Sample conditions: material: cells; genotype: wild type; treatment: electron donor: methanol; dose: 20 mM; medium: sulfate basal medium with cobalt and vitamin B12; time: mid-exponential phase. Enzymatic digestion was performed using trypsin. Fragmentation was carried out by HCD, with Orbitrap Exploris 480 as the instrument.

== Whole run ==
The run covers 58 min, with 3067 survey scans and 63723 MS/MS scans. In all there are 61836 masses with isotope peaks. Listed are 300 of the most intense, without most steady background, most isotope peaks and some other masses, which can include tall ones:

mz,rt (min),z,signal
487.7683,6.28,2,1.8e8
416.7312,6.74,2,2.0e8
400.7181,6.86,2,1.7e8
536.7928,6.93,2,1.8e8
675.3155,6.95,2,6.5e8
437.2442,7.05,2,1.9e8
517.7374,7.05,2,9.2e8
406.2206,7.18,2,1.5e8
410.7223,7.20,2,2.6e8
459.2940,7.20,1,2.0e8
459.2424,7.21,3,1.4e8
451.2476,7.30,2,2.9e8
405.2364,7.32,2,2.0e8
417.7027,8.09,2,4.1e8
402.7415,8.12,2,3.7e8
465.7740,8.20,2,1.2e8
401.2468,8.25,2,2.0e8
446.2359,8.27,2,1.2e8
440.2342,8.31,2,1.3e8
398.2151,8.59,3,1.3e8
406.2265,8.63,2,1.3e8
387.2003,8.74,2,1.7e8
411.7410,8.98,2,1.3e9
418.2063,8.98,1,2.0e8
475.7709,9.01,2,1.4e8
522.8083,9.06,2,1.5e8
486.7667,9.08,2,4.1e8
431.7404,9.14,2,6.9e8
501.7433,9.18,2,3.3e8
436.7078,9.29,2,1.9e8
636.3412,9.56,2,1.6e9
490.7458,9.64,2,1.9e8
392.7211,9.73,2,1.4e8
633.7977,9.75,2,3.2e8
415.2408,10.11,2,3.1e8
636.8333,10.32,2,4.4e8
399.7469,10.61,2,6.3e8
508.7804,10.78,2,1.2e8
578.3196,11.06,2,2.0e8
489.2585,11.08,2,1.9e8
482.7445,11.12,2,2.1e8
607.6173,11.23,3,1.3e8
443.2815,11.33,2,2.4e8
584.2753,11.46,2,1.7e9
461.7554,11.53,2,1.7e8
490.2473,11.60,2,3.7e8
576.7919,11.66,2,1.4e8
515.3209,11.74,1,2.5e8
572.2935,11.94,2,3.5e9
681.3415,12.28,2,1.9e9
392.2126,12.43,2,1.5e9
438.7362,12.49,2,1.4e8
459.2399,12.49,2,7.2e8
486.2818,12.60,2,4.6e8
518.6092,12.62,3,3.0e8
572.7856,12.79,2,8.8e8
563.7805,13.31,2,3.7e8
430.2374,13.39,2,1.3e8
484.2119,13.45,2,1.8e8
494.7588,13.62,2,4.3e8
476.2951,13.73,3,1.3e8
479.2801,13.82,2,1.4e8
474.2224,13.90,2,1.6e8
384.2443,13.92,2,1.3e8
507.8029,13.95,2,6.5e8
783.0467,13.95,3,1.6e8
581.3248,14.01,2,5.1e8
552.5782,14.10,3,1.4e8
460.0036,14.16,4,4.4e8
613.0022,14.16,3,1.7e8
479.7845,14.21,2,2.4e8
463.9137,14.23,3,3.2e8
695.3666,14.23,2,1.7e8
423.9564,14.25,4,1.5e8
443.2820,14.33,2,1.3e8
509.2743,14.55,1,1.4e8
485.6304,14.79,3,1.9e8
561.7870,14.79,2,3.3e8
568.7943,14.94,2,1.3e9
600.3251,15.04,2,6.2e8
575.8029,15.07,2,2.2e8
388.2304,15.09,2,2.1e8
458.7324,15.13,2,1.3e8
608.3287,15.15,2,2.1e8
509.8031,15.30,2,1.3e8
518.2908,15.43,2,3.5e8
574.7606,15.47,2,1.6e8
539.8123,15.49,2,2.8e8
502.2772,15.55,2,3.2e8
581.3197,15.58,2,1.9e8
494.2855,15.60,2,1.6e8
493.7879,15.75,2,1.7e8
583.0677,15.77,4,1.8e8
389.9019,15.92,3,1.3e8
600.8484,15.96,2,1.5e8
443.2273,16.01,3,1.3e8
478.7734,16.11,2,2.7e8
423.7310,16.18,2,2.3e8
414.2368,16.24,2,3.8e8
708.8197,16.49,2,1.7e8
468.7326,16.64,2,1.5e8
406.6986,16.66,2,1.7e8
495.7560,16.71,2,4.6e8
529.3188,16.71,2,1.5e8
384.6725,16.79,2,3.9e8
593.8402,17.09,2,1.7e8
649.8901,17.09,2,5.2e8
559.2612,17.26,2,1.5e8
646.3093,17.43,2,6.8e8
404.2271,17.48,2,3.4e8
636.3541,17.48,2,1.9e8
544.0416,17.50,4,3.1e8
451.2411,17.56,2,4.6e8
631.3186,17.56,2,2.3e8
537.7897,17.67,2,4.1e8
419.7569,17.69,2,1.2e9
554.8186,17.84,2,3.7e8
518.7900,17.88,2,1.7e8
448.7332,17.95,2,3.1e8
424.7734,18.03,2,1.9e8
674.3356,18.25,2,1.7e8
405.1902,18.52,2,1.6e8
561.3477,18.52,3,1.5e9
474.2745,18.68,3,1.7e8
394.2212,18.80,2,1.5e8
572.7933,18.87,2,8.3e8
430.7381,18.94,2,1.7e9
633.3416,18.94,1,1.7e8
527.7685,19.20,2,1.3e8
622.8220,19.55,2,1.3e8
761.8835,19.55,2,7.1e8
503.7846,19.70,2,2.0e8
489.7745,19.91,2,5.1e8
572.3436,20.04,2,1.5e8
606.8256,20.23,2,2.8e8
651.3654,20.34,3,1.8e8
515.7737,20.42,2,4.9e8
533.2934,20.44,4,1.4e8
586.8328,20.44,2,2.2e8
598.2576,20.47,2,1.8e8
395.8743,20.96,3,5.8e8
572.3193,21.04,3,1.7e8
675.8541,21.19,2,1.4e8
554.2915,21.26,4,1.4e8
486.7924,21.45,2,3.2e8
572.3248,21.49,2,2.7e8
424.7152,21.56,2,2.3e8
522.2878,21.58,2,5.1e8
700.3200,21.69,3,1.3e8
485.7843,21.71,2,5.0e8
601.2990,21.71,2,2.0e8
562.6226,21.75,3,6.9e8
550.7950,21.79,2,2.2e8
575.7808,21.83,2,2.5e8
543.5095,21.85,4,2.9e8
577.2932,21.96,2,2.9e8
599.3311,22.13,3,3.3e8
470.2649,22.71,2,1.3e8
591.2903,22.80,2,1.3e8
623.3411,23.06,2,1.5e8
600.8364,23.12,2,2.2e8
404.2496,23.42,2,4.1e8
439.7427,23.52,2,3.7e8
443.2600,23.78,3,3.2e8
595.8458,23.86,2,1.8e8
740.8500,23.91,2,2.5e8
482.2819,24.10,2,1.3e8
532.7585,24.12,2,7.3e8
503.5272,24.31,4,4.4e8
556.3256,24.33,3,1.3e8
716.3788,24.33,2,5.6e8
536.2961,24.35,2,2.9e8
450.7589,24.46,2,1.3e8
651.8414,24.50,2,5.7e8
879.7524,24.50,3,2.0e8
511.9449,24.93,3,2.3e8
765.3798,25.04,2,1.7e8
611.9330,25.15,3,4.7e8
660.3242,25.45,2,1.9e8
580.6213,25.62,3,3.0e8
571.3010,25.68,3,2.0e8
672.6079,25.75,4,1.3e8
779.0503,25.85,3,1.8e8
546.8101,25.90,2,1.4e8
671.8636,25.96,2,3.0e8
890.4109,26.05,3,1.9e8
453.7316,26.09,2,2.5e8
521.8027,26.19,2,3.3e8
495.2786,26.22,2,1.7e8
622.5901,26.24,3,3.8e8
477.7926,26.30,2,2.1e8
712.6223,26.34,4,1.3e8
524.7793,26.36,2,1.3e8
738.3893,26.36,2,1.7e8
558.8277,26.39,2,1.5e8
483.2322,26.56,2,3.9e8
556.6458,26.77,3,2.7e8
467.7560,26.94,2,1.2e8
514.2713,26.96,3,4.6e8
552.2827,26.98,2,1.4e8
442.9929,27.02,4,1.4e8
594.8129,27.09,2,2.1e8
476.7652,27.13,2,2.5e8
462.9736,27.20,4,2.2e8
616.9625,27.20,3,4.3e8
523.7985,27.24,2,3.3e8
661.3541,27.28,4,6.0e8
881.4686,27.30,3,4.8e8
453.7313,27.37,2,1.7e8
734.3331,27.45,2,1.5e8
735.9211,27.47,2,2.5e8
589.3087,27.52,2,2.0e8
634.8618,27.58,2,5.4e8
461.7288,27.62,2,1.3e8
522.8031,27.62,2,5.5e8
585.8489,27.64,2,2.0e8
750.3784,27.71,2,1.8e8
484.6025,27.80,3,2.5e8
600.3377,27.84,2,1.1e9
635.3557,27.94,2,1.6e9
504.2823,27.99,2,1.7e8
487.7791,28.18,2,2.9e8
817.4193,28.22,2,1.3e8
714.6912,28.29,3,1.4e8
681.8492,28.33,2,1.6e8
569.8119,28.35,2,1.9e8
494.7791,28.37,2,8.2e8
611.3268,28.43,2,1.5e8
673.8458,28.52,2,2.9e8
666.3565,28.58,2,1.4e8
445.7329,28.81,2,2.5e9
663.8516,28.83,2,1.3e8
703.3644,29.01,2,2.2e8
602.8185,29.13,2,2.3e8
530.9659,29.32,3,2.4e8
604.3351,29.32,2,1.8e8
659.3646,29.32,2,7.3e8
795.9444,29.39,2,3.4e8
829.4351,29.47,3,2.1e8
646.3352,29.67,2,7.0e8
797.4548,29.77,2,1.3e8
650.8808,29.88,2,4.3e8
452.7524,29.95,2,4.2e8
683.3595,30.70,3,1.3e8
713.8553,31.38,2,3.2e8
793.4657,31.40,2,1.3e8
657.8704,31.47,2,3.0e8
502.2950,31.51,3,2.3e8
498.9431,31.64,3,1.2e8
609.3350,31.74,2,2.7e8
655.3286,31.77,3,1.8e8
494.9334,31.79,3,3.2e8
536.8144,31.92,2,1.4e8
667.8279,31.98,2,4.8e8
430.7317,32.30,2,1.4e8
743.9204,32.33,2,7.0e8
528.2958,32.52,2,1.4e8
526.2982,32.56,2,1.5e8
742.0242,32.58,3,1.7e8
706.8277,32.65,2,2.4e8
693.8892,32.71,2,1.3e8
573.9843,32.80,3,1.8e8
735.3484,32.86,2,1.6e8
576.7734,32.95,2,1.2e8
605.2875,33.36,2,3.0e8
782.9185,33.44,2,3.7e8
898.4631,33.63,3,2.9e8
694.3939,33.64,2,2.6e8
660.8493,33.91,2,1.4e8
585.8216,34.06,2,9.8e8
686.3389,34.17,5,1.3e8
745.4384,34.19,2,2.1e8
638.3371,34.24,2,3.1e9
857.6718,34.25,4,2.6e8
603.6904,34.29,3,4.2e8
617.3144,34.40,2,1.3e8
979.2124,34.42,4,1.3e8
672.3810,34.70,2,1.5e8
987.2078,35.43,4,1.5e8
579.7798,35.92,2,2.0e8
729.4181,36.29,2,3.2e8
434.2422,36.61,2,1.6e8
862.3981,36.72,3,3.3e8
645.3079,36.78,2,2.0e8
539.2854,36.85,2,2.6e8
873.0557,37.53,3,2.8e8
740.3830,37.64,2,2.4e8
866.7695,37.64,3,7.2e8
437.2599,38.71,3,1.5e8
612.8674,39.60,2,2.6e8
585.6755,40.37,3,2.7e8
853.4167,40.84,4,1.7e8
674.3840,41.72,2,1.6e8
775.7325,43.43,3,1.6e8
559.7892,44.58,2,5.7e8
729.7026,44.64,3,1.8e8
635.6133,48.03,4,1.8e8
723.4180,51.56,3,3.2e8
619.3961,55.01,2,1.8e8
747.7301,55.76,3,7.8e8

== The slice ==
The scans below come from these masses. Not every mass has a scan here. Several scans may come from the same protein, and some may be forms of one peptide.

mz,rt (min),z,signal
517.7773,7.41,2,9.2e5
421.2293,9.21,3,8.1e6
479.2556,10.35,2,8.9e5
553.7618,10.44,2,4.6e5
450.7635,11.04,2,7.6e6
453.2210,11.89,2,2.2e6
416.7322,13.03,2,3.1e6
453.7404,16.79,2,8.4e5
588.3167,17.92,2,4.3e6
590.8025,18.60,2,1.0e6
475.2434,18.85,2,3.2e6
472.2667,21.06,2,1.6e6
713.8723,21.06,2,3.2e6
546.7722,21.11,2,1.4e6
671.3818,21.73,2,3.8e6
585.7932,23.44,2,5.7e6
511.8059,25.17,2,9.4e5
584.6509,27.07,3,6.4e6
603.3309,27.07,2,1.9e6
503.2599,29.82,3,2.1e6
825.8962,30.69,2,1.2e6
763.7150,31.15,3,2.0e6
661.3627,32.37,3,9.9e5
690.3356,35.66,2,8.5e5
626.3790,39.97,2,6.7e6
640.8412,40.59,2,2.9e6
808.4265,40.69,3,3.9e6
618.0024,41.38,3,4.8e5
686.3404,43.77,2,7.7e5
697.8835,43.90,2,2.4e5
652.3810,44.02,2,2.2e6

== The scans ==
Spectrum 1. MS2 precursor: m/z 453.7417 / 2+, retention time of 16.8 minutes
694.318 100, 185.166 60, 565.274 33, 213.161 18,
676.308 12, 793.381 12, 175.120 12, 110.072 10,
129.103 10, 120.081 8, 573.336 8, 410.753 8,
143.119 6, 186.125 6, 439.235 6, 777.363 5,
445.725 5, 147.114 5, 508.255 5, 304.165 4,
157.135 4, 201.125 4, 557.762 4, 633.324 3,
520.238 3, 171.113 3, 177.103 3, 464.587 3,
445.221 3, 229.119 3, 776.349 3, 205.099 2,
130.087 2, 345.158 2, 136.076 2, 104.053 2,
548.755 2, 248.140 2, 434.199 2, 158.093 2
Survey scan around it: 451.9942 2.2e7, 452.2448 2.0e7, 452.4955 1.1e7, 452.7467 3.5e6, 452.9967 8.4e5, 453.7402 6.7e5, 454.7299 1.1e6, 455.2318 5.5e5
What each peak is: 175.120 -> y1+, 304.165 -> y2+, 508.255 -> y4+, 565.274 -> y5+, 694.318 -> y6+, 793.381 -> y7+, 213.161 -> b2+, 158.093 -> y1-NH3+, 434.199 -> y3-NH3+, 676.308 -> y6-H2O+, 185.166 -> a2+, 445.221 -> prec-NH3++, 177.103 -> int. GF-CO, 201.125 -> int. VE-CO, 205.099 -> int. GF, 229.119 -> int. VE, 120.081 -> immonium F
Ranking:
1. LVEGGFER (prob. 99%)

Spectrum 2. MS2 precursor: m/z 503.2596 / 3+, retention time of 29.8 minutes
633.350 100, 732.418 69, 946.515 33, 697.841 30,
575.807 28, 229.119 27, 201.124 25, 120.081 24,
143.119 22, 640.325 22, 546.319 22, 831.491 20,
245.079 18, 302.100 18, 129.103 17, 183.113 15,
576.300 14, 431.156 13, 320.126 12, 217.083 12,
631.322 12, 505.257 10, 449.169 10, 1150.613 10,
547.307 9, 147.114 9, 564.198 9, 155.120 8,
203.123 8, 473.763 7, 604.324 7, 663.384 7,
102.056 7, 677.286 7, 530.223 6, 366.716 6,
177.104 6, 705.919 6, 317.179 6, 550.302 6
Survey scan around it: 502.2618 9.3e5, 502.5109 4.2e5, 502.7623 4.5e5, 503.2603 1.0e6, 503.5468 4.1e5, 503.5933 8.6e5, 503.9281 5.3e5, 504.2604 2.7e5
What each peak is: 147.114 -> y1+, 546.319 -> y4+, 633.350 -> y5+, 317.179 -> y5++, 732.418 -> y6+, 366.716 -> y6++, 831.491 -> y7+, 946.515 -> y8+, 473.763 -> y8++, 1150.613 -> y10+, 575.807 -> y10++, 640.325 -> y11++, 697.841 -> y12++, 229.119 -> b2+, 677.286 -> b6+, 129.103 -> y1-H2O+, 631.322 -> y11-H2O++, 201.124 -> a2+, 217.083 -> int. DE-CO, 245.079 -> int. DE, 302.100 -> int. DEG, 320.126 -> int. GFD, 449.169 -> int. DEGF, 102.056 -> immonium E, 120.081 -> immonium F
Ranking:
1. LDEGFDVVSGWRK (prob. 99%)

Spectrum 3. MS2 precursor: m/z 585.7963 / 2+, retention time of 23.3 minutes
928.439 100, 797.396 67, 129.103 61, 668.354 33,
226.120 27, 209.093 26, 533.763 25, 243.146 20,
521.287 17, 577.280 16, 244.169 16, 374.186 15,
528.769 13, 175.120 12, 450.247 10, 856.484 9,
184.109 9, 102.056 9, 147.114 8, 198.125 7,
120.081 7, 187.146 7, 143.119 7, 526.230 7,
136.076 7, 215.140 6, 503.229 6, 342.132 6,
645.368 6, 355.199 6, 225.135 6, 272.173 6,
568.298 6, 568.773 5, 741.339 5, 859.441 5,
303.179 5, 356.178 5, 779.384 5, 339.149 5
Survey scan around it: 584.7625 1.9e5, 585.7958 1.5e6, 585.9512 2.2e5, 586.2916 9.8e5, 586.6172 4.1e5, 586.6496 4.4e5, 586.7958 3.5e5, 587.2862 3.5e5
What each peak is: 175.120 -> y1+, 303.179 -> y3+, 450.247 -> y4+, 521.287 -> y5+, 668.354 -> y6+, 797.396 -> y7+, 928.439 -> y8+, 528.769 -> y9++, 243.146 -> b2+, 374.186 -> b3+, 503.229 -> b4+, 779.384 -> y7-H2O+, 225.135 -> b2-H2O+, 226.120 -> b2-NH3+, 356.178 -> b3-H2O+, 577.280 -> prec-NH3++, 102.056 -> immonium E, 120.081 -> immonium F
Ranking:
1. NKMEFAFAGR (prob. 99%)

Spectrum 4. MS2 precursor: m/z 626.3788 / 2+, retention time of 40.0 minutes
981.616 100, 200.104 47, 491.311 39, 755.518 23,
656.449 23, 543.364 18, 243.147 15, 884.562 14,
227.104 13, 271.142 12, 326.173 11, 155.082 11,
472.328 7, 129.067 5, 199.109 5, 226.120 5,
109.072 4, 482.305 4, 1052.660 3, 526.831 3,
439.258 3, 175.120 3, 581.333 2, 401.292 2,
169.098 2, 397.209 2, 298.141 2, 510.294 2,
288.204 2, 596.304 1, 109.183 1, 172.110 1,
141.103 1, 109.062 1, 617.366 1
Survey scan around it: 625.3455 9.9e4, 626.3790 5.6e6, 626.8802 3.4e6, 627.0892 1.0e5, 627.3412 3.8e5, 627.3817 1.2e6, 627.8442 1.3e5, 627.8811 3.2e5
What each peak is: 175.120 -> y1+, 288.204 -> y2+, 401.292 -> y3+, 472.328 -> y4+, 543.364 -> y5+, 656.449 -> y6+, 755.518 -> y7+, 884.562 -> y8+, 981.616 -> y9+, 491.311 -> y9++, 1052.660 -> y10+, 526.831 -> y10++, 129.067 -> b2+, 200.104 -> b3+, 271.142 -> b4+, 596.304 -> b7+, 482.305 -> y9-H2O++, 172.110 -> a3+, 243.147 -> a4+, 141.103 -> int. AP-CO, 169.098 -> int. AP, 199.109 -> int. PE-CO, 227.104 -> int. PE, 298.141 -> int. APE, 326.173 -> int. PEV, 397.209 -> int. APEV, 439.258 -> int. PEVI, 510.294 -> int. PEVIA, 581.333 -> int. PEVIAA
Ranking:
1. AGAAPEVIAAILR (prob. 99%)

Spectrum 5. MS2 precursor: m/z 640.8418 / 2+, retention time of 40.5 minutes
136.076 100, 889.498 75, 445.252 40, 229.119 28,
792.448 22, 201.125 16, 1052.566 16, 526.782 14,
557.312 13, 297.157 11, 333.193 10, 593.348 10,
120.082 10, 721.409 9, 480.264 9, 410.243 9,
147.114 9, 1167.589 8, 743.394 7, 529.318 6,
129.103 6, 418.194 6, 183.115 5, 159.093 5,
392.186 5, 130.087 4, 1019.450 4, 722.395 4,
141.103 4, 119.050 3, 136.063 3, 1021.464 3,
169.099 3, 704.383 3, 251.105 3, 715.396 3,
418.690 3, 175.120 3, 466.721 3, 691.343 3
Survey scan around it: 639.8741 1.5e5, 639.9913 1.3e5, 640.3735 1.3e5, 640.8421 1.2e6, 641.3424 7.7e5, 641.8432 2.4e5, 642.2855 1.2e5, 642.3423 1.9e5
What each peak is: 147.114 -> y1+, 333.193 -> y2+, 480.264 -> y3+, 593.348 -> y4+, 721.409 -> y5+, 792.448 -> y6+, 889.498 -> y7+, 445.252 -> y7++, 1052.566 -> y8+, 526.782 -> y8++, 1167.589 -> y9+, 229.119 -> b2+, 392.186 -> b3+, 129.103 -> y1-H2O+, 130.087 -> y1-NH3+, 704.383 -> y5-NH3+, 201.125 -> a2+, 141.103 -> int. PA-CO, 169.099 -> int. PA, 297.157 -> int. PAQ, 410.243 -> int. PAQL, 557.312 -> int. PAQLF, 743.394 -> int. PAQLFW, 120.082 -> immonium F, 136.076 -> immonium Y, 159.093 -> immonium W
Ranking:
1. LDYPAQLFWK (prob. 99%)

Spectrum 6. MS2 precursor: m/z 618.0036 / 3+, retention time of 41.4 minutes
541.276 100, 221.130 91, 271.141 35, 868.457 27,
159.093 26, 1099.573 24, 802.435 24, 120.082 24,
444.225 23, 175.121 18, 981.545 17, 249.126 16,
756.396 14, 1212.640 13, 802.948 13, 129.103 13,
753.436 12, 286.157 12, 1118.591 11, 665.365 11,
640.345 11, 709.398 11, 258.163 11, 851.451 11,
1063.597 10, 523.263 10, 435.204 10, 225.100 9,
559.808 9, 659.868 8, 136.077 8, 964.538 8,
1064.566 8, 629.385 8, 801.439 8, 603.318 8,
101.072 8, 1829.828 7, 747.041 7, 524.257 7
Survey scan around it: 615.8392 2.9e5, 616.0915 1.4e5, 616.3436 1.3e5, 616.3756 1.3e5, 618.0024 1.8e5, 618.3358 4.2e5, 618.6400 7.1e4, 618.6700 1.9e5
What each peak is: 175.121 -> y1+, 444.225 -> y4+, 541.276 -> y5+, 271.141 -> y5++, 640.345 -> y6+, 753.436 -> y7+, 868.457 -> y8+, 981.545 -> y9+, 1118.591 -> y10+, 559.808 -> y10++, 603.318 -> y11++, 659.868 -> y12++, 709.398 -> y13++, 802.435 -> y14++, 249.126 -> b2+, 435.204 -> b3+, 1099.573 -> b9+, 1212.640 -> b10+, 523.263 -> y5-H2O+, 524.257 -> y5-NH3+, 221.130 -> a2+, 225.100 -> int. SH, 258.163 -> int. WV-CO, 286.157 -> int. WV, 120.082 -> immonium F, 159.093 -> immonium W
Ranking:
1. TFWVISHLDIVPPGDR (prob. 99%)

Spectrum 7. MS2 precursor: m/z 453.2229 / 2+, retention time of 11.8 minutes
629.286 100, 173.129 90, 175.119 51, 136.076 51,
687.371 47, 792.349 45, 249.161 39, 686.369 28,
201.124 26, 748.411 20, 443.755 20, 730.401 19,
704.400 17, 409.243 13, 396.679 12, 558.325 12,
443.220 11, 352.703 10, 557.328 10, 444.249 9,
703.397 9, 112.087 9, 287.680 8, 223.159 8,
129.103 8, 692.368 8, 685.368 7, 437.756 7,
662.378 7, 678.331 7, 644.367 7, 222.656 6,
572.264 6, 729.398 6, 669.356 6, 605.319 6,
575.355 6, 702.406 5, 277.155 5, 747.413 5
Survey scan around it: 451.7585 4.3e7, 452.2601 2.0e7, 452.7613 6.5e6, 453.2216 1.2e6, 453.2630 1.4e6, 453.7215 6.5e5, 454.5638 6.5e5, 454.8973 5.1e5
What each peak is: 175.119 -> y1+, 443.220 -> y3+, 572.264 -> y4+, 629.286 -> y5+, 792.349 -> y6+, 396.679 -> y6++, 277.155 -> b2+, 249.161 -> a2+, 112.087 -> immonium R-NH3, 136.076 -> immonium Y
Ranking:
1. LYGEMHR (prob. 99%)

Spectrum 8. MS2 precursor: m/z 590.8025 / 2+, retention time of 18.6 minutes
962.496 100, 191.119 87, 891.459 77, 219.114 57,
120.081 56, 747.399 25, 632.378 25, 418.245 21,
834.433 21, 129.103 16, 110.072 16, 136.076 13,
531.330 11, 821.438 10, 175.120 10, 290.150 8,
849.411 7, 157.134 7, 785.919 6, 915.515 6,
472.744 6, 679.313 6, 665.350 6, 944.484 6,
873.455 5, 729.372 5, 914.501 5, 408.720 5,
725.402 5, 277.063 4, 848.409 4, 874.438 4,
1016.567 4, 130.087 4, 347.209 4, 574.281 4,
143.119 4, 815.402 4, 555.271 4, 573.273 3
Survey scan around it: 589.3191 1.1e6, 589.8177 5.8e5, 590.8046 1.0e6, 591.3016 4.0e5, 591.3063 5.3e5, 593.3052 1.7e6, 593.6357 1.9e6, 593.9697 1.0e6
What each peak is: 175.120 -> y1+, 347.209 -> y3+, 418.245 -> y4+, 531.330 -> y5+, 632.378 -> y6+, 747.399 -> y7+, 834.433 -> y8+, 891.459 -> y9+, 962.496 -> y10+, 219.114 -> b2+, 290.150 -> b3+, 408.720 -> y8-H2O++, 873.455 -> y9-H2O+, 874.438 -> y9-NH3+, 944.484 -> y10-H2O+, 472.744 -> y10-H2O++, 191.119 -> a2+, 120.081 -> immonium F
Ranking:
1. AFAGSDTIATAR (prob. 99%)

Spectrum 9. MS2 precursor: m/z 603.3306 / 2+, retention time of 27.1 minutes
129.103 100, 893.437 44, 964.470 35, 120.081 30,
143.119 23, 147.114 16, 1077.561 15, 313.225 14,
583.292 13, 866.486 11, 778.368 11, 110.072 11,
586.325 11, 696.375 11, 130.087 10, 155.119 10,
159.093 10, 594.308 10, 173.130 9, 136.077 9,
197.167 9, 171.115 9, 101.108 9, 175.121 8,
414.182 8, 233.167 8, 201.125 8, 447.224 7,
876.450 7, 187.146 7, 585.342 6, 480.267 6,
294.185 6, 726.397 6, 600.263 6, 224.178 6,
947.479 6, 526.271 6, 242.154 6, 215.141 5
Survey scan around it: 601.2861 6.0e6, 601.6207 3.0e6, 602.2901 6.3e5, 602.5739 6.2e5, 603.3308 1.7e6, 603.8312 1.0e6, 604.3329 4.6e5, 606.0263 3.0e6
What each peak is: 147.114 -> y1+, 893.437 -> y7+, 447.224 -> y7++, 964.470 -> y8+, 1077.561 -> y9+, 313.225 -> b3+, 129.103 -> y1-H2O+, 130.087 -> y1-NH3+, 224.178 -> b2-H2O+, 101.108 -> a1+, 136.077 -> immonium Y
Ranking:
1. KIAEDPEYLK (prob. 70%)

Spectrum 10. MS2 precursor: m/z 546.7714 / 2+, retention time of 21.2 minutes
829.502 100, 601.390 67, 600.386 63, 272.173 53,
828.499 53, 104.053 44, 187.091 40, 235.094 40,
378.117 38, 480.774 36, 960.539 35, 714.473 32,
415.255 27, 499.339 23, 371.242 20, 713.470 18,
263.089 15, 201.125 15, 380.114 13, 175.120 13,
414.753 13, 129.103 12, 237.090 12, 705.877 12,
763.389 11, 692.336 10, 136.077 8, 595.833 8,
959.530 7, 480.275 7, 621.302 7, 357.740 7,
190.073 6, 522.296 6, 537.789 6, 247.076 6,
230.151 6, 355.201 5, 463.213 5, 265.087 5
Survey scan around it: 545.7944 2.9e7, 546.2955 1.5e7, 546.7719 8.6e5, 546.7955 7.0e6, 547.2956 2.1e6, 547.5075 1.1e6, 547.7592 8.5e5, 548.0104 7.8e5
What each peak is: 175.120 -> y1+, 272.173 -> y2+, 621.302 -> y5+, 692.336 -> y6+, 136.077 -> immonium Y
Ranking:
1. ETGLAAYDPR (prob. 60%)
Likely also present: MMDITKVPR [z=2] - 263.089 -> b2+, 371.242 -> y3+, 378.117 -> b3+, 499.339 -> y4+, 600.386 -> y5+, 713.470 -> y6+, 828.499 -> y7+, 959.530 -> y8+

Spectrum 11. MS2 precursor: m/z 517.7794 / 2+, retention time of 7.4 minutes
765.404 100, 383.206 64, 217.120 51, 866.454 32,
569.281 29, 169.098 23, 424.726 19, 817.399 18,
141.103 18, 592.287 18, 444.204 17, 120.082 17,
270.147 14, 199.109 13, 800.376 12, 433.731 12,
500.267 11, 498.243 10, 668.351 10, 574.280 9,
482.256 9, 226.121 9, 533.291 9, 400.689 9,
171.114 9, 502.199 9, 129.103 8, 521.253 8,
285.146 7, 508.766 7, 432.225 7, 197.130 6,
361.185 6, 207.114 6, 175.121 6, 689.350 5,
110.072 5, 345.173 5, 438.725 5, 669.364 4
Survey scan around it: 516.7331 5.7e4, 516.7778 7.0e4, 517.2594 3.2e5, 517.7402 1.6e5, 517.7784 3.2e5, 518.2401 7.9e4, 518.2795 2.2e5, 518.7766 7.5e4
What each peak is: 175.121 -> y1+, 361.185 -> y3+, 498.243 -> y4+, 569.281 -> y5+, 285.146 -> y5++, 668.351 -> y6+, 765.404 -> y7+, 383.206 -> y7++, 866.454 -> y8+, 433.731 -> y8++, 482.256 -> y9++, 169.098 -> b2+, 270.147 -> b3+, 424.726 -> y8-H2O++, 141.103 -> a2+, 508.766 -> prec-H2O++, 171.114 -> int. VA, 197.130 -> int. PV, 199.109 -> int. PT, 110.072 -> immonium H
Ranking:
1. APTPVAHGER (prob. 90%)

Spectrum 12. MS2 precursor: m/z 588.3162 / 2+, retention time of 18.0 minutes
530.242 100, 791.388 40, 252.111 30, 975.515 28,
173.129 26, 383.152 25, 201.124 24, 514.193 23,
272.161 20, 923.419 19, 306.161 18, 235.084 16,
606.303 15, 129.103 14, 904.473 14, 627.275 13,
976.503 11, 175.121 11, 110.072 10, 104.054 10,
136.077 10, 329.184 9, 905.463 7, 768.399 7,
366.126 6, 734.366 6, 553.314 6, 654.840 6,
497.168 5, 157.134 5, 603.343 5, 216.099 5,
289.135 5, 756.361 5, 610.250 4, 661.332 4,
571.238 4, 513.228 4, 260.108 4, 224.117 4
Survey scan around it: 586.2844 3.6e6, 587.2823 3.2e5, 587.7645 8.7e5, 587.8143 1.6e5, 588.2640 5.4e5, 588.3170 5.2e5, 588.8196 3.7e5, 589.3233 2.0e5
What each peak is: 175.121 -> y1+, 306.161 -> y2+, 606.303 -> y6+, 734.366 -> y7+, 791.388 -> y8+, 904.473 -> y9+, 975.515 -> y10+, 201.124 -> b2+, 272.161 -> b3+, 289.135 -> y2-NH3+, 173.129 -> a2+, 104.054 -> immonium M
Ranking:
1. TVALGQGTAAMR (prob. 99%)

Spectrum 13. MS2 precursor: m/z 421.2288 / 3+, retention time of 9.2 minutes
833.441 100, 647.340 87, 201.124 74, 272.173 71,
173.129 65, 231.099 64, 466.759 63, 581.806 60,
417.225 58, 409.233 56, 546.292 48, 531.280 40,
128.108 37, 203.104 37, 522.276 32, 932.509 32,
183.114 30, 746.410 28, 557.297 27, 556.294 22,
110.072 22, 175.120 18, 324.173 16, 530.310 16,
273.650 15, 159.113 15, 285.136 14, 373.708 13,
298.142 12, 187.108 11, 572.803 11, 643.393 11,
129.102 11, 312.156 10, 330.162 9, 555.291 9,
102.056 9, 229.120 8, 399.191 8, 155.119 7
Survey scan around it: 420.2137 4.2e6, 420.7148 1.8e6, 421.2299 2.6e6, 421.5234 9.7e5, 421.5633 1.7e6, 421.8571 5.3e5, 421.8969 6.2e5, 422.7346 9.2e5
What each peak is: 175.120 -> y1+, 272.173 -> y2+, 409.233 -> y3+, 546.292 -> y4+, 273.650 -> y4++, 647.340 -> y5+, 324.173 -> y5++, 746.410 -> y6+, 373.708 -> y6++, 833.441 -> y7+, 417.225 -> y7++, 932.509 -> y8+, 466.759 -> y8++, 531.280 -> y9++, 581.806 -> y10++, 201.124 -> b2+, 522.276 -> y9-H2O++, 572.803 -> y10-H2O++, 183.114 -> b2-H2O+, 312.156 -> b3-H2O+, 173.129 -> a2+, 159.113 -> int. VS-CO, 187.108 -> int. VS, 203.104 -> int. TE-CO, 229.120 -> int. EV, 231.099 -> int. TE, 102.056 -> immonium E, 110.072 -> immonium H
Ranking:
1. VTEVSVTHHPR (prob. 99%)

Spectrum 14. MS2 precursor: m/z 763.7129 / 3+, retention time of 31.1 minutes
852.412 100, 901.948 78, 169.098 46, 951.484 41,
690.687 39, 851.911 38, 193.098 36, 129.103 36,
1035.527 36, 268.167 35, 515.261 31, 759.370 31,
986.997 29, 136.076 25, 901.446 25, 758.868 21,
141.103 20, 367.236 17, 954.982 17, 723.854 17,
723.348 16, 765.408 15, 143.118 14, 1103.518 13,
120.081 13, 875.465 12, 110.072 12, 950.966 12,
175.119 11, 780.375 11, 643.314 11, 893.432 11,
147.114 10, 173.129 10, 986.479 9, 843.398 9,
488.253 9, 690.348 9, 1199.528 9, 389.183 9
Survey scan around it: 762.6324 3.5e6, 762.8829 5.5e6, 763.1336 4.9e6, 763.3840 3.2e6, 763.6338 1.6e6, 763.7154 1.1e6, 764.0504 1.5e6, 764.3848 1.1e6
What each peak is: 175.119 -> y1+, 515.261 -> y4+, 643.314 -> y5+, 780.375 -> y6+, 723.348 -> y12++, 758.868 -> y13++, 851.911 -> y14++, 901.446 -> y15++, 950.966 -> y16++, 986.479 -> y17++, 690.348 -> y18+++, 389.183 -> b4+, 488.253 -> b5+, 843.398 -> y14-NH3++, 193.098 -> a2+, 268.167 -> int. PAV, 367.236 -> int. PAVV, 110.072 -> immonium H, 136.076 -> immonium Y, 723.854 -> y12++ isotope, 759.370 -> y13++ isotope
Ranking:
1. GYPAVVWATLEHNAHQPNER (prob. 99%)

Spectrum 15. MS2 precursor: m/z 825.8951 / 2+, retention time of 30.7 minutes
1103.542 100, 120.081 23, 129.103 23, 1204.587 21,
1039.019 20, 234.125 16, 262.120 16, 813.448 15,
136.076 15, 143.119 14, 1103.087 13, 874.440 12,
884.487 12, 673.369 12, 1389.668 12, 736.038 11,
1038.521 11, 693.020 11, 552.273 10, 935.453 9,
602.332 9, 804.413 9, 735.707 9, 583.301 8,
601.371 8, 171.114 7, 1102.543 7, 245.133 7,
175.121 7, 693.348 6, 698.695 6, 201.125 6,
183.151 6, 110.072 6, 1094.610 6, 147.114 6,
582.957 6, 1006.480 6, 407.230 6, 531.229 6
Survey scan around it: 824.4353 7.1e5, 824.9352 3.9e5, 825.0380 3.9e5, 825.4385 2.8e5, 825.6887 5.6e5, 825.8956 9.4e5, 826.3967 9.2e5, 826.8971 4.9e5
What each peak is: 175.121 -> y1+, 602.332 -> y6+, 673.369 -> y7+, 804.413 -> y8+, 935.453 -> y9+, 1006.480 -> y10+, 1103.542 -> y11+, 552.273 -> y11++, 1204.587 -> y12+, 1389.668 -> y14+, 262.120 -> b2+, 531.229 -> b5-NH3+, 234.125 -> a2+, 143.119 -> int. GI-CO, 171.114 -> int. GI, 120.081 -> immonium F
Ranking:
1. NFGQTPAMMAGIDAAR (prob. 99%)

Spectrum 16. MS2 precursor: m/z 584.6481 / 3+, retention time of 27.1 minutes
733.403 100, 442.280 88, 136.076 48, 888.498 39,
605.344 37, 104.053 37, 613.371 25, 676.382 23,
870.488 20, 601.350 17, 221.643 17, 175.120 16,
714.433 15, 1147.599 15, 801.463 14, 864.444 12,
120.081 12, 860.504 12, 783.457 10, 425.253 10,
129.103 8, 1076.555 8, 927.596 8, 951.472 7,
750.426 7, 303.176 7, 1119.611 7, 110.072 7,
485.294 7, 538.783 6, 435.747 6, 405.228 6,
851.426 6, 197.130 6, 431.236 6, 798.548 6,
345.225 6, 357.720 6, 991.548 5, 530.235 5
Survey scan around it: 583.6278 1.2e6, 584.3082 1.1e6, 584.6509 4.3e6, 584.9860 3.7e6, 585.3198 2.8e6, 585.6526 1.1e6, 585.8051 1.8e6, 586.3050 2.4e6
What each peak is: 175.120 -> y1+, 345.225 -> y3+, 442.280 -> y4+, 221.643 -> y4++, 605.344 -> y5+, 303.176 -> y5++, 676.382 -> y6+, 733.403 -> y7+, 864.444 -> y8+, 951.472 -> y9+, 405.228 -> b3+, 601.350 -> b5+, 714.433 -> b6+, 357.720 -> b6++, 801.463 -> b7+, 888.498 -> b8+, 1076.555 -> b10+, 538.783 -> b10++, 1147.599 -> b11+, 425.253 -> y4-NH3+, 783.457 -> b7-H2O+, 870.488 -> b8-H2O+, 435.747 -> b8-H2O++, 860.504 -> a8+, 1119.611 -> a11+, 197.130 -> int. PV, 104.053 -> immonium M, 120.081 -> immonium F, 136.076 -> immonium Y
Ranking:
1. FTRPVLSSMGAYPAVR (prob. 99%)

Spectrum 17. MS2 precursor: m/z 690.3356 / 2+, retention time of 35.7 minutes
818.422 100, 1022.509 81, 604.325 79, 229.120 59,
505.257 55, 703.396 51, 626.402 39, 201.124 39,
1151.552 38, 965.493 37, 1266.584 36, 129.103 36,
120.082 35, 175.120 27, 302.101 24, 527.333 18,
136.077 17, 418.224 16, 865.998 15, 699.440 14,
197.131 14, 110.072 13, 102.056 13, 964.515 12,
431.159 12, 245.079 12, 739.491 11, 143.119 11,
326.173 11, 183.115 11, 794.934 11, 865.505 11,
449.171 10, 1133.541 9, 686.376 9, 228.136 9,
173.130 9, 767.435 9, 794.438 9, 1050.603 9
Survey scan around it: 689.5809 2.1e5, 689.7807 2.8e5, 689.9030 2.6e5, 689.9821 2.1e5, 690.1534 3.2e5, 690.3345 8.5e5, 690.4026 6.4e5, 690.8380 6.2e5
Relative to scan 2, the neutral mass is about 128.10 Da lighter. The peaks in common include that scan's b2+. Moved by the same mass: that scan's y4+ to 418.224 (y3+ here), y5+ to 505.257 (y4+ here), y6+ to 604.325 (y5+ here), y7+ to 703.396 (y6+ here), y8+ to 818.422 (y7+ here).
What each peak is: 175.120 -> y1+, 418.224 -> y3+, 505.257 -> y4+, 604.325 -> y5+, 703.396 -> y6+, 818.422 -> y7+, 965.493 -> y8+, 1022.509 -> y9+, 1151.552 -> y10+, 1266.584 -> y11+, 229.120 -> b2+, 686.376 -> y6-NH3+, 1133.541 -> y10-H2O+, 201.124 -> a2+, 245.079 -> int. DE, 302.101 -> int. DEG, 449.171 -> int. DEGF, 102.056 -> immonium E, 120.082 -> immonium F
Ranking:
1. LDEGFDVVSGWR (prob. 99%)

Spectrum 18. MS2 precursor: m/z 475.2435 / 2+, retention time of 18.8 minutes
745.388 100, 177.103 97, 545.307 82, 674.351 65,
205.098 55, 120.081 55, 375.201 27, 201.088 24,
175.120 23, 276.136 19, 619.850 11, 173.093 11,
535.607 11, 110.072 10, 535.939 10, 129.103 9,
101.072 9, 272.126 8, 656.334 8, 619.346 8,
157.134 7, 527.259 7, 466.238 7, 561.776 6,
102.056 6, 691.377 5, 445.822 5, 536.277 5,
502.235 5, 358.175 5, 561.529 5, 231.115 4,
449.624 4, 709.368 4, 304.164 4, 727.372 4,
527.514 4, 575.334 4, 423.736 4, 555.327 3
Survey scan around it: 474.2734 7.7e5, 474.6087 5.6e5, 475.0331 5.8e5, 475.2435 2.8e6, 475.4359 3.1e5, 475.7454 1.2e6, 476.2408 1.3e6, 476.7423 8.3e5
What each peak is: 175.120 -> y1+, 304.164 -> y2+, 375.201 -> y3+, 545.307 -> y5+, 674.351 -> y6+, 745.388 -> y7+, 205.098 -> b2+, 276.136 -> b3+, 358.175 -> y3-NH3+, 656.334 -> y6-H2O+, 727.372 -> y7-H2O+, 177.103 -> a2+, 466.238 -> prec-H2O++, 173.093 -> int. AE-CO, 201.088 -> int. AE, 272.126 -> int. AEA, 102.056 -> immonium E, 120.081 -> immonium F
Ranking:
1. GFAEAVAER (prob. 99%)

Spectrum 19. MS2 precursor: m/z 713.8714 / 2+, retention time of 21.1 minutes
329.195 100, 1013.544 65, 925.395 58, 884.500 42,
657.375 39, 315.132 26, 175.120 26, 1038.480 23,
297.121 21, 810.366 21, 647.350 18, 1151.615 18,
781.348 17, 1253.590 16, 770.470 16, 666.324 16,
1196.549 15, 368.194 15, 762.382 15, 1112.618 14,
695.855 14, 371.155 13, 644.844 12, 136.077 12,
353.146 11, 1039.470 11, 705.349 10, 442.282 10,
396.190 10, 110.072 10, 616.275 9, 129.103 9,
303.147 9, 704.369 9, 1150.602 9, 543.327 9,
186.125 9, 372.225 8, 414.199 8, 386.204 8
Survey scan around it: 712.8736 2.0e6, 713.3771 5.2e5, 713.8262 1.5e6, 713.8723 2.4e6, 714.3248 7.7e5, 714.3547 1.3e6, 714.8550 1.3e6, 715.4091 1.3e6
What each peak is: 175.120 -> y1+, 329.195 -> y3+, 442.282 -> y4+, 543.327 -> y5+, 657.375 -> y6+, 884.500 -> y8+, 1013.544 -> y9+, 1112.618 -> y10+, 315.132 -> b3+, 414.199 -> b4+, 297.121 -> b3-H2O+, 396.190 -> b4-H2O+, 386.204 -> a4+
Ranking:
1. EANVENINTIPGR (prob. 99%)

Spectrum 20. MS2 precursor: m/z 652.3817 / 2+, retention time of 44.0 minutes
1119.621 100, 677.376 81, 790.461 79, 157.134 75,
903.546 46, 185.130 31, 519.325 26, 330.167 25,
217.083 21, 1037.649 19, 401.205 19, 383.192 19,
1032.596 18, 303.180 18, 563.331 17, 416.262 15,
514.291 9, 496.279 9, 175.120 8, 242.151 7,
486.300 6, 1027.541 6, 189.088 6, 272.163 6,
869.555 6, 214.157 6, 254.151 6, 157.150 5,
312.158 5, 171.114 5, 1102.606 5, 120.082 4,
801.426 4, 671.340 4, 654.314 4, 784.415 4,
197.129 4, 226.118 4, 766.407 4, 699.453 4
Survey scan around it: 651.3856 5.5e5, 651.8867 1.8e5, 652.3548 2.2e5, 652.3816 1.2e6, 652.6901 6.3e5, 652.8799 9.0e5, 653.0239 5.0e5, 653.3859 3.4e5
What each peak is: 175.120 -> y1+, 303.180 -> y3+, 416.262 -> y4+, 563.331 -> y5+, 677.376 -> y6+, 790.461 -> y7+, 903.546 -> y8+, 1032.596 -> y9+, 1119.621 -> y10+, 185.130 -> b2+, 272.163 -> b3+, 401.205 -> b4+, 514.291 -> b5+, 1102.606 -> y10-NH3+, 254.151 -> b3-H2O+, 383.192 -> b4-H2O+, 496.279 -> b5-H2O+, 157.134 -> a2+, 171.114 -> int. LG, 189.088 -> int. SE-CO, 217.083 -> int. SE, 242.151 -> int. LGA, 312.158 -> int. ISE-H2O, 330.167 -> int. ISE, 120.082 -> immonium F
Ranking:
1. AISELINFLGAR (prob. 90%)

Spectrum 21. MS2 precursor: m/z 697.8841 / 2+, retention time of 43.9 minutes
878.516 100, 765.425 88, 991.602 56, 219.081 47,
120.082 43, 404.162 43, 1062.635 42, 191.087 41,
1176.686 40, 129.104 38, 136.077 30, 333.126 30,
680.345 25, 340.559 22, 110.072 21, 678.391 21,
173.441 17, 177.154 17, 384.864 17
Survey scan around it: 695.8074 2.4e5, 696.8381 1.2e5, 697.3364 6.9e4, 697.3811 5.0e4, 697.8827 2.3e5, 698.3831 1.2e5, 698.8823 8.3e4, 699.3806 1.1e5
What each peak is: 678.391 -> y6+, 765.425 -> y7+, 878.516 -> y8+, 991.602 -> y9+, 1062.635 -> y10+, 1176.686 -> y11+, 219.081 -> b2+, 333.126 -> b3+, 404.162 -> b4+, 191.087 -> a2+, 120.082 -> immonium F
Ranking:
1. M[+15.9949]ANALISFISGVR (prob. 99%)

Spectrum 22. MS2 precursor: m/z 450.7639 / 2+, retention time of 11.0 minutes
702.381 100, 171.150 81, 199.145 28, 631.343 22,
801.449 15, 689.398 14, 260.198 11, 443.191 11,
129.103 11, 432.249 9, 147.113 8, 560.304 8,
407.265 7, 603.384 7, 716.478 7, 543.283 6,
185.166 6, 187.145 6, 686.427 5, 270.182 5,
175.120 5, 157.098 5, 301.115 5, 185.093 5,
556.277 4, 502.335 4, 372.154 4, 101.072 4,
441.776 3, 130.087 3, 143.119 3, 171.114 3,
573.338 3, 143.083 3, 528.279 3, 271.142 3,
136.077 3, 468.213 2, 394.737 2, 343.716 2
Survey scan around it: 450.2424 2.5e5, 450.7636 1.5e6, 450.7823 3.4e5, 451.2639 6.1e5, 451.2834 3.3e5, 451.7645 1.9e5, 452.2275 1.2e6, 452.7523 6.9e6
What each peak is: 147.113 -> y1+, 260.198 -> y2+, 432.249 -> y4+, 560.304 -> y5+, 631.343 -> y6+, 702.381 -> y7+, 801.449 -> y8+, 199.145 -> b2+, 270.182 -> b3+, 129.103 -> y1-H2O+, 130.087 -> y1-NH3+, 543.283 -> y5-NH3+, 171.150 -> a2+, 143.083 -> int. AA, 143.119 -> int. VA-CO, 171.114 -> int. VA, 271.142 -> int. AAQ, 301.115 -> int. QGD, 372.154 -> int. AQGD, 101.072 -> immonium Q
Ranking:
1. VVAAQGDIK (prob. 99%)

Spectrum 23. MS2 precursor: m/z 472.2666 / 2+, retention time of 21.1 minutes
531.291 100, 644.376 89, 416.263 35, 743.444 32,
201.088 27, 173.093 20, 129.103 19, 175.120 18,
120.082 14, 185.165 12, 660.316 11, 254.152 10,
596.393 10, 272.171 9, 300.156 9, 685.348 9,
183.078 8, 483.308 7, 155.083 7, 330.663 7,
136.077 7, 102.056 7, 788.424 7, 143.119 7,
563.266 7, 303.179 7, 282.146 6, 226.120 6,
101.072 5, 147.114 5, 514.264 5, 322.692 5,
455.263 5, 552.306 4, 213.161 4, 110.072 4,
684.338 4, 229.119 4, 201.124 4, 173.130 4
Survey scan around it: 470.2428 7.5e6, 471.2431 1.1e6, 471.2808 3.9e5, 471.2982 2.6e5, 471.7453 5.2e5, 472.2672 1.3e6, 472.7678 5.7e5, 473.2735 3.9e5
What each peak is: 175.120 -> y1+, 303.179 -> y2+, 416.263 -> y3+, 531.291 -> y4+, 644.376 -> y5+, 322.692 -> y5++, 743.444 -> y6+, 201.088 -> b2+, 300.156 -> b3+, 514.264 -> y4-NH3+, 183.078 -> b2-H2O+, 282.146 -> b3-H2O+, 102.056 -> a1+, 173.093 -> a2+, 185.165 -> int. VI-CO, 201.124 -> int. ID-CO, 213.161 -> int. VI, 229.119 -> int. ID, 101.072 -> immonium Q
Ranking:
1. EAVIDLQR (prob. 99%)

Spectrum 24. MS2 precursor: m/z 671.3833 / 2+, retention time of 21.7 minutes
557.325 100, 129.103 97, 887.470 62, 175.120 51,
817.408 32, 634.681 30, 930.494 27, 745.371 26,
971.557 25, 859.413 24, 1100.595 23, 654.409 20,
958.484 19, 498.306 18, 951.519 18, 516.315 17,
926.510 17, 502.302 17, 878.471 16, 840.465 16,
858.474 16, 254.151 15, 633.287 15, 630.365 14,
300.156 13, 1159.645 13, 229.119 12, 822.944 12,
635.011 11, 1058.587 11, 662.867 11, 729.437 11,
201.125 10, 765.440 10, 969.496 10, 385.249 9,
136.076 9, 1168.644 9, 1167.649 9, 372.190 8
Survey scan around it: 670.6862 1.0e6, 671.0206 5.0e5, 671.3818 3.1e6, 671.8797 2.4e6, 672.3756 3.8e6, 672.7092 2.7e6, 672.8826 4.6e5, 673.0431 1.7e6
What each peak is: 175.120 -> y1+, 502.302 -> y4+, 557.325 -> y10++, 229.119 -> b2+, 300.156 -> b3+, 840.465 -> b8+, 969.496 -> b9+, 1167.649 -> b11+, 926.510 -> y8-NH3+, 201.125 -> a2+, 662.867 -> prec-NH3++, 1168.644 -> b11+ isotope
Ranking:
1. IDAVAVRDEVVR (prob. 90%)

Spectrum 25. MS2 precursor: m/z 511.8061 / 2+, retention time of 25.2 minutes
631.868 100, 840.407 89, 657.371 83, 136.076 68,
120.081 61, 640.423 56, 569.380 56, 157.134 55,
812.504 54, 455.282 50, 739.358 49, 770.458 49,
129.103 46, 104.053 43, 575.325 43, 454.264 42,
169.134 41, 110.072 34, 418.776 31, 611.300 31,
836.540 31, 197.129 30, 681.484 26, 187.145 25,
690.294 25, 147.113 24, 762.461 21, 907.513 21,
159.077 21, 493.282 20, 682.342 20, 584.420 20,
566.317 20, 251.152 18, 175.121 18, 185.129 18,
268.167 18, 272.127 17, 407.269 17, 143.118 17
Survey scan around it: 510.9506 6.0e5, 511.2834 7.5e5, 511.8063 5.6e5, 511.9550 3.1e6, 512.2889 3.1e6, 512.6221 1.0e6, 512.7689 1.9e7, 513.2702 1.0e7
What each peak is: 175.121 -> y1+, 569.380 -> y5+, 640.423 -> y6+, 836.540 -> y8+, 418.776 -> y8++, 159.077 -> a2+
Ranking:
1. GEPVAPLLAR (prob. 90%)
Likely also present: DGVLELHLPRQEK [z=3] - 147.113 -> y1+, 272.127 -> b3+, 657.371 -> y5+, 770.458 -> y6+, 907.513 -> y7+

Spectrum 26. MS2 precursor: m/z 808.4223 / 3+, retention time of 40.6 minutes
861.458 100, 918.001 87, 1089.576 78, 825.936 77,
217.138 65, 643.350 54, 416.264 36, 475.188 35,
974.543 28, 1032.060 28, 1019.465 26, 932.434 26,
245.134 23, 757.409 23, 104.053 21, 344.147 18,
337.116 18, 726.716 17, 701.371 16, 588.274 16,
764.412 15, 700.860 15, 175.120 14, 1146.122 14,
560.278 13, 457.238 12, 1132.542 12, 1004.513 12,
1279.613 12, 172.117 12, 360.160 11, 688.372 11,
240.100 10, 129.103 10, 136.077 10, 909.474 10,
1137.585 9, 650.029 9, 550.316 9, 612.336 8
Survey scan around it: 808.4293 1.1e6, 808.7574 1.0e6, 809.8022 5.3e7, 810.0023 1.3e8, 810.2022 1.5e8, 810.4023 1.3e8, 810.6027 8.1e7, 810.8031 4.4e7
What each peak is: 175.120 -> y1+, 416.264 -> y3+, 550.316 -> y9++, 643.350 -> y11++, 700.860 -> y12++, 757.409 -> y13++, 825.936 -> y14++, 861.458 -> y15++, 918.001 -> y16++, 974.543 -> y17++, 1032.060 -> y18++, 688.372 -> y18+++, 1089.576 -> y19++, 726.716 -> y19+++, 1146.122 -> y20++, 764.412 -> y20+++, 245.134 -> b2+, 360.160 -> b3+, 475.188 -> b4+, 588.274 -> b5+, 701.371 -> b6+, 909.474 -> y16-NH3++, 1137.585 -> y20-NH3++, 1004.513 -> b9-H2O+, 560.278 -> b10-H2O++, 217.138 -> a2+, 344.147 -> int. LDD, 104.053 -> immonium M
Ranking:
1. MLDDLLAHIDGEREAVIDLQR picked at isotope +1 (prob. 99%)

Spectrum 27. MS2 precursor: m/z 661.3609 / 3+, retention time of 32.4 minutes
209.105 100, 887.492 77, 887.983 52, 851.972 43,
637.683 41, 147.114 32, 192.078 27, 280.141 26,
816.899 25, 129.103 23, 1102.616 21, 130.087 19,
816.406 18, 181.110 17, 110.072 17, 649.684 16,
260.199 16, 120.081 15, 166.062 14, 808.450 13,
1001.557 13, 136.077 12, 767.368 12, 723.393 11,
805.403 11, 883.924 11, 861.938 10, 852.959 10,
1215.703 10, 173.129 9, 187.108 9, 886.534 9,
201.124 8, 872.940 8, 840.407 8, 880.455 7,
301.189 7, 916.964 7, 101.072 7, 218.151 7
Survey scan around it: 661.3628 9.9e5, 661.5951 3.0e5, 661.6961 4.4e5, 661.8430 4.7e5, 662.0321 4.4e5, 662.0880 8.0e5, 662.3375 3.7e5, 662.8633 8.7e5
What each peak is: 147.114 -> y1+, 260.199 -> y2+, 886.534 -> y7+, 1001.557 -> y8+, 1102.616 -> y9+, 1215.703 -> y10+, 723.393 -> y12++, 808.450 -> y14++, 851.972 -> y15++, 887.492 -> y16++, 637.683 -> y17+++, 209.105 -> b2+, 280.141 -> b3+, 767.368 -> b8+, 880.455 -> b9+, 805.403 -> b15++, 861.938 -> b16++, 129.103 -> y1-H2O+, 130.087 -> y1-NH3+, 181.110 -> a2+, 110.072 -> immonium H
Ranking:
1. AHASGITELTDLDREILK (prob. 99%)

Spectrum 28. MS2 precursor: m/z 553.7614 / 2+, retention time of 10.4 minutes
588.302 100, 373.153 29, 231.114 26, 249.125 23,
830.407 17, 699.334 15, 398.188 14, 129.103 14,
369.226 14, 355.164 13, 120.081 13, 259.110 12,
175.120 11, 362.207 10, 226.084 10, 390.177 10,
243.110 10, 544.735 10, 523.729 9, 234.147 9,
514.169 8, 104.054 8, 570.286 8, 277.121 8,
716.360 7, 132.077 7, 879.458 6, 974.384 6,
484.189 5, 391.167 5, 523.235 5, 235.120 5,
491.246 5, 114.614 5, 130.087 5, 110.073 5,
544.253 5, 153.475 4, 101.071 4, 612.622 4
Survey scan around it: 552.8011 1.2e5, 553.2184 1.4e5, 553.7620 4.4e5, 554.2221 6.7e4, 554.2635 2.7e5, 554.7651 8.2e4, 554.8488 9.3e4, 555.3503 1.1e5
What each peak is: 234.147 -> y2+, 362.207 -> y3+, 491.246 -> y4+, 588.302 -> y5+, 716.360 -> y6+, 830.407 -> y7+, 277.121 -> b2+, 391.167 -> b3+, 129.103 -> y1-H2O+, 130.087 -> y1-NH3+, 570.286 -> y5-H2O+, 699.334 -> y6-NH3+, 259.110 -> b2-H2O+, 373.153 -> b3-H2O+, 249.125 -> a2+, 243.110 -> int. NQ, 355.164 -> int. QPE, 101.071 -> immonium Q, 120.081 -> immonium F
Ranking:
1. EFNQPEQSK (prob. 99%)

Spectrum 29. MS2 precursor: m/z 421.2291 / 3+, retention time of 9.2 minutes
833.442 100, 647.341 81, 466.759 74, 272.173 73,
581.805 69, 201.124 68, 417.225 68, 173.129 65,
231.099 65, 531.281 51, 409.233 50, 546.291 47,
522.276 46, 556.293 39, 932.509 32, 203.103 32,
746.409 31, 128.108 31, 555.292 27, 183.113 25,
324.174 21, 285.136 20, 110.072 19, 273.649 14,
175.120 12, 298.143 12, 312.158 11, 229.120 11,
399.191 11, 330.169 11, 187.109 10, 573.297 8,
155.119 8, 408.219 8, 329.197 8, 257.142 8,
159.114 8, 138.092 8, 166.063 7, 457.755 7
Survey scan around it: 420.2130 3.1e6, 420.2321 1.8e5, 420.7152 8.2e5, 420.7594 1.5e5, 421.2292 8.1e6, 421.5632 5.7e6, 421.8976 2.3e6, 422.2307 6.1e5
The same precursor as scan 13 and at about the same time. Recurring here: that scan's y5++, y6+, y7+, y7++, y8+, y8++, y9++ and y10++.
What each peak is: 175.120 -> y1+, 272.173 -> y2+, 409.233 -> y3+, 546.291 -> y4+, 273.649 -> y4++, 647.341 -> y5+, 324.174 -> y5++, 746.409 -> y6+, 833.442 -> y7+, 417.225 -> y7++, 932.509 -> y8+, 466.759 -> y8++, 531.281 -> y9++, 581.805 -> y10++, 201.124 -> b2+, 330.169 -> b3+, 408.219 -> y7-H2O++, 457.755 -> y8-H2O++, 522.276 -> y9-H2O++, 573.297 -> y10-NH3++, 183.113 -> b2-H2O+, 312.158 -> b3-H2O+, 173.129 -> a2+, 159.114 -> int. VS-CO, 187.109 -> int. VS, 203.103 -> int. TE-CO, 229.120 -> int. EV, 231.099 -> int. TE, 110.072 -> immonium H
Ranking:
1. VTEVSVTHHPR (prob. 99%)

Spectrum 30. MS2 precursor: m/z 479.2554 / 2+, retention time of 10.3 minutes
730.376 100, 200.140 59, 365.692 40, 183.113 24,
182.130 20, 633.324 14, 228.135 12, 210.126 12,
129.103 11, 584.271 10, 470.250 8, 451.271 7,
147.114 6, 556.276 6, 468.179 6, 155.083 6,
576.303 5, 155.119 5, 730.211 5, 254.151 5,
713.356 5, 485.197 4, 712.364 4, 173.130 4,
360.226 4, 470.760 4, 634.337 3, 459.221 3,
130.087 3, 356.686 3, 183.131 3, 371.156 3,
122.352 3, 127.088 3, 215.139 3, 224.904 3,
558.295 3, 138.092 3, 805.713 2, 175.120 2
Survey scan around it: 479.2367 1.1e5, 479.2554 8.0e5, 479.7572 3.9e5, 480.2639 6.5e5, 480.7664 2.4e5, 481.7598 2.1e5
What each peak is: 147.114 -> y1+, 360.226 -> y3+, 576.303 -> y5+, 633.324 -> y6+, 730.376 -> y7+, 365.692 -> y7++, 228.135 -> b2+, 129.103 -> y1-H2O+, 130.087 -> y1-NH3+, 558.295 -> y5-H2O+, 712.364 -> y7-H2O+, 713.356 -> y7-NH3+, 356.686 -> y7-H2O++, 210.126 -> b2-H2O+, 200.140 -> a2+, 470.250 -> prec-H2O++, 127.088 -> int. PG-CO, 155.083 -> int. PG, 254.151 -> int. VPG, 371.156 -> int. PGTD, 584.271 -> int. PGTDNV
Ranking:
1. QVPGTDNVK (prob. 99%)

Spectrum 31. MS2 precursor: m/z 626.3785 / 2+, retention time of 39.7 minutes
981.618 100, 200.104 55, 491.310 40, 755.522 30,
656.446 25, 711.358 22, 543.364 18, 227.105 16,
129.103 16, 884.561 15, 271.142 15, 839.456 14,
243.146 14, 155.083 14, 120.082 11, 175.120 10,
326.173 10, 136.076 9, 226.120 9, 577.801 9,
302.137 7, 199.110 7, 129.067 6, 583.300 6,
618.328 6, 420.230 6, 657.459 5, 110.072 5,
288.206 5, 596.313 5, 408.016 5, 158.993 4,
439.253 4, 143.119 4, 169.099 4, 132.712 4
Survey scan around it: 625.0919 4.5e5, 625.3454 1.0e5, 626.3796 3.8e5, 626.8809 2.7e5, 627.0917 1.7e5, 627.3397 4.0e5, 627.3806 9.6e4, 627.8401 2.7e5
Same precursor as scan 4 and at about the same time. The peaks in common include scan 4's y1+, y2+, y5+, y6+, y7+, y8+, y9+ and y9++.
What each peak is: 175.120 -> y1+, 288.206 -> y2+, 543.364 -> y5+, 656.446 -> y6+, 755.522 -> y7+, 884.561 -> y8+, 981.618 -> y9+, 491.310 -> y9++, 129.067 -> b2+, 200.104 -> b3+, 271.142 -> b4+, 596.313 -> b7+, 243.146 -> a4+, 169.099 -> int. AP, 199.110 -> int. PE-CO, 227.105 -> int. PE, 326.173 -> int. PEV
Ranking:
1. AGAAPEVIAAILR (prob. 99%)

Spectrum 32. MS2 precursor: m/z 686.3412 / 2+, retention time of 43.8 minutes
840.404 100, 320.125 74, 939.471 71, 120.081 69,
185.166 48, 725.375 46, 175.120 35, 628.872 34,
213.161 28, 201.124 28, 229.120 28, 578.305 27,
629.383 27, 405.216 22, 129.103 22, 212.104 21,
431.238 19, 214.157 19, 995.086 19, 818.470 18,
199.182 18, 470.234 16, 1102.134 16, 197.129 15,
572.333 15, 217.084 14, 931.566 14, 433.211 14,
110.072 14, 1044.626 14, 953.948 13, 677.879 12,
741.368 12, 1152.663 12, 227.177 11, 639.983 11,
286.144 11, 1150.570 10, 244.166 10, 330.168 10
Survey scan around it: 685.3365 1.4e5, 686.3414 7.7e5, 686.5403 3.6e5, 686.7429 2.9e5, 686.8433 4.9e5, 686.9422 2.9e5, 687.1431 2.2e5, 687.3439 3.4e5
What each peak is: 175.120 -> y1+, 431.238 -> y4+, 578.305 -> y5+, 725.375 -> y6+, 840.404 -> y7+, 939.471 -> y8+, 470.234 -> y8++, 320.125 -> b3+, 433.211 -> b4+, 1150.570 -> y10-NH3+, 405.216 -> a4+, 185.166 -> int. LV-CO, 201.124 -> int. DL-CO, 213.161 -> int. LV, 229.120 -> int. DL, 120.081 -> immonium F
Ranking:
1. FGDLVDFFGAQR (prob. 99%)

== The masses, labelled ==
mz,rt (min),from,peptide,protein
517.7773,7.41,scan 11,APTPVAHGER,23S rRNA (Uracil(1939)-C(5))-methyltransferase RlmD (A0A4P6HTI2)
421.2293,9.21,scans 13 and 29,VTEVSVTHHPR,Glycosyltransferase (A0A4P6HXP2)
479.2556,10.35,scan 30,QVPGTDNVK,Electron transfer flavoprotein small subunit (A0A1M4UM17)
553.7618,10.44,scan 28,EFNQPEQSK,Type II and III secretion system protein family protein (A0A4P6HZ31)
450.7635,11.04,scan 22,VVAAQGDIK,Uncharacterized protein (A0A4P6HG62)
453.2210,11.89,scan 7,LYGEMHR,Glycosyltransferase (A0A4P6HXP2)
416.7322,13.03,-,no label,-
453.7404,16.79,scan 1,LVEGGFER,Electron transfer flavoprotein small subunit (A0A1M4UM17)
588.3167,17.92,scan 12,TVALGQGTAAMR,Type II and III secretion system protein family protein (A0A4P6HZ31)
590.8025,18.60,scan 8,AFAGSDTIATAR,Electron transfer flavoprotein small subunit (A0A1M4UM17)
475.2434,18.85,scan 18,GFAEAVAER,23S rRNA (Uracil(1939)-C(5))-methyltransferase RlmD (A0A4P6HTI2)
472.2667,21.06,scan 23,EAVIDLQR,Diaminopimelate aminotransferase (A0A4P6HRI5)
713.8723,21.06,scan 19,EANVENINTIPGR,Diaminopimelate aminotransferase (A0A4P6HRI5)
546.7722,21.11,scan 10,ETGLAAYDPR (uncertain),"23S rRNA (Uracil(1939)-C(5))-methyltransferase RlmD (A0A4P6HTI2), if the peptide is right"
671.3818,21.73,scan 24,IDAVAVRDEVVR,Glycosyltransferase (A0A4P6HXP2)
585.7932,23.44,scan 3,NKMEFAFAGR,23S rRNA (Uracil(1939)-C(5))-methyltransferase RlmD (A0A4P6HTI2)
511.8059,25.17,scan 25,GEPVAPLLAR,Polya polymerase (A0A4P6HM11)
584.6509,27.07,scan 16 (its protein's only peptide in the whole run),FTRPVLSSMGAYPAVR,DUF362 domain-containing protein (A0A4P6HPG8) (rests on one peptide)
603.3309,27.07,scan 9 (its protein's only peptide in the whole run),KIAEDPEYLK (uncertain),"Tripartite-type tricarboxylate transporter, receptor component TctC (A0A1M4SH50), if the peptide is right (rests on one peptide)"
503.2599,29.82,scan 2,LDEGFDVVSGWRK,Glycosyltransferase (A0A4P6HXP2)
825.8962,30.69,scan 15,NFGQTPAMMAGIDAAR,Glycosyltransferase (A0A4P6HXP2)
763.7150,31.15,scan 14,GYPAVVWATLEHNAHQPNER,Diaminopimelate aminotransferase (A0A4P6HRI5)
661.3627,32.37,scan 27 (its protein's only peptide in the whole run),AHASGITELTDLDREILK,siroheme decarboxylase (A0A4P6HMR0) (rests on one peptide)
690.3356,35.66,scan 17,LDEGFDVVSGWR,Glycosyltransferase (A0A4P6HXP2)
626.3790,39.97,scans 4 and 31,AGAAPEVIAAILR,23S rRNA (Uracil(1939)-C(5))-methyltransferase RlmD (A0A4P6HTI2)
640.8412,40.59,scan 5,LDYPAQLFWK,23S rRNA (Uracil(1939)-C(5))-methyltransferase RlmD (A0A4P6HTI2)
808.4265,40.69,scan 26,MLDDLLAHIDGEREAVIDLQR picked at isotope +1,Diaminopimelate aminotransferase (A0A4P6HRI5)
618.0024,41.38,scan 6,TFWVISHLDIVPPGDR,Diaminopimelate aminotransferase (A0A4P6HRI5)
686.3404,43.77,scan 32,FGDLVDFFGAQR,Polya polymerase (A0A4P6HM11)
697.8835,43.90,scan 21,M[+15.9949]ANALISFISGVR,Glycosyltransferase (A0A4P6HXP2)
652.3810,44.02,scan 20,AISELINFLGAR,Electron transfer flavoprotein small subunit (A0A1M4UM17)

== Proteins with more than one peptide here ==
- Scans 1, 8, 20 and 30: 4 peptides of Electron transfer flavoprotein small subunit (SAMN02745218_00506, A0A1M4UM17, Desulfofundulus australicus). These scans cover residues 9-17, 89-100, 160-167 and 248-259 of its 263 residues.
- Scans 2, 7, 13, 15, 17, 21, 24 and 29: 7 peptides of Glycosyltransferase (C3Y92_01735, A0A4P6HXP2, Solidesulfovibrio carbinolicus). These scans cover residues 53-64, 71-86, 111-123, 138-150, 171-177 and 190-200 of its 317 residues.
- Scans 3, 4, 5, 11, 18 and 31: 5 peptides of 23S rRNA (Uracil(1939)-C(5))-methyltransferase RlmD (C3Y92_16570, A0A4P6HTI2, Solidesulfovibrio carbinolicus). These scans cover residues 52-60, 87-96, 129-138, 247-256 and 384-396 of its 450 residues. Scan 10 may belong here too.
- Scans 6, 14, 19, 23 and 26: 5 peptides of Diaminopimelate aminotransferase (C3Y92_12020, A0A4P6HRI5, Solidesulfovibrio carbinolicus). These scans cover residues 1-21, 87-102, 266-278 and 369-388 of its 407 residues.
- Scans 12 and 28: 2 peptides of Type II and III secretion system protein family protein (C3Y92_04980, A0A4P6HZ31, Solidesulfovibrio carbinolicus). These scans cover residues 261-281 of its 528 residues.
- Scans 25 and 32: 2 peptides of Polya polymerase (C3Y92_10580, A0A4P6HM11, Solidesulfovibrio carbinolicus). These scans cover residues 599-610 and 886-895 of its 927 residues.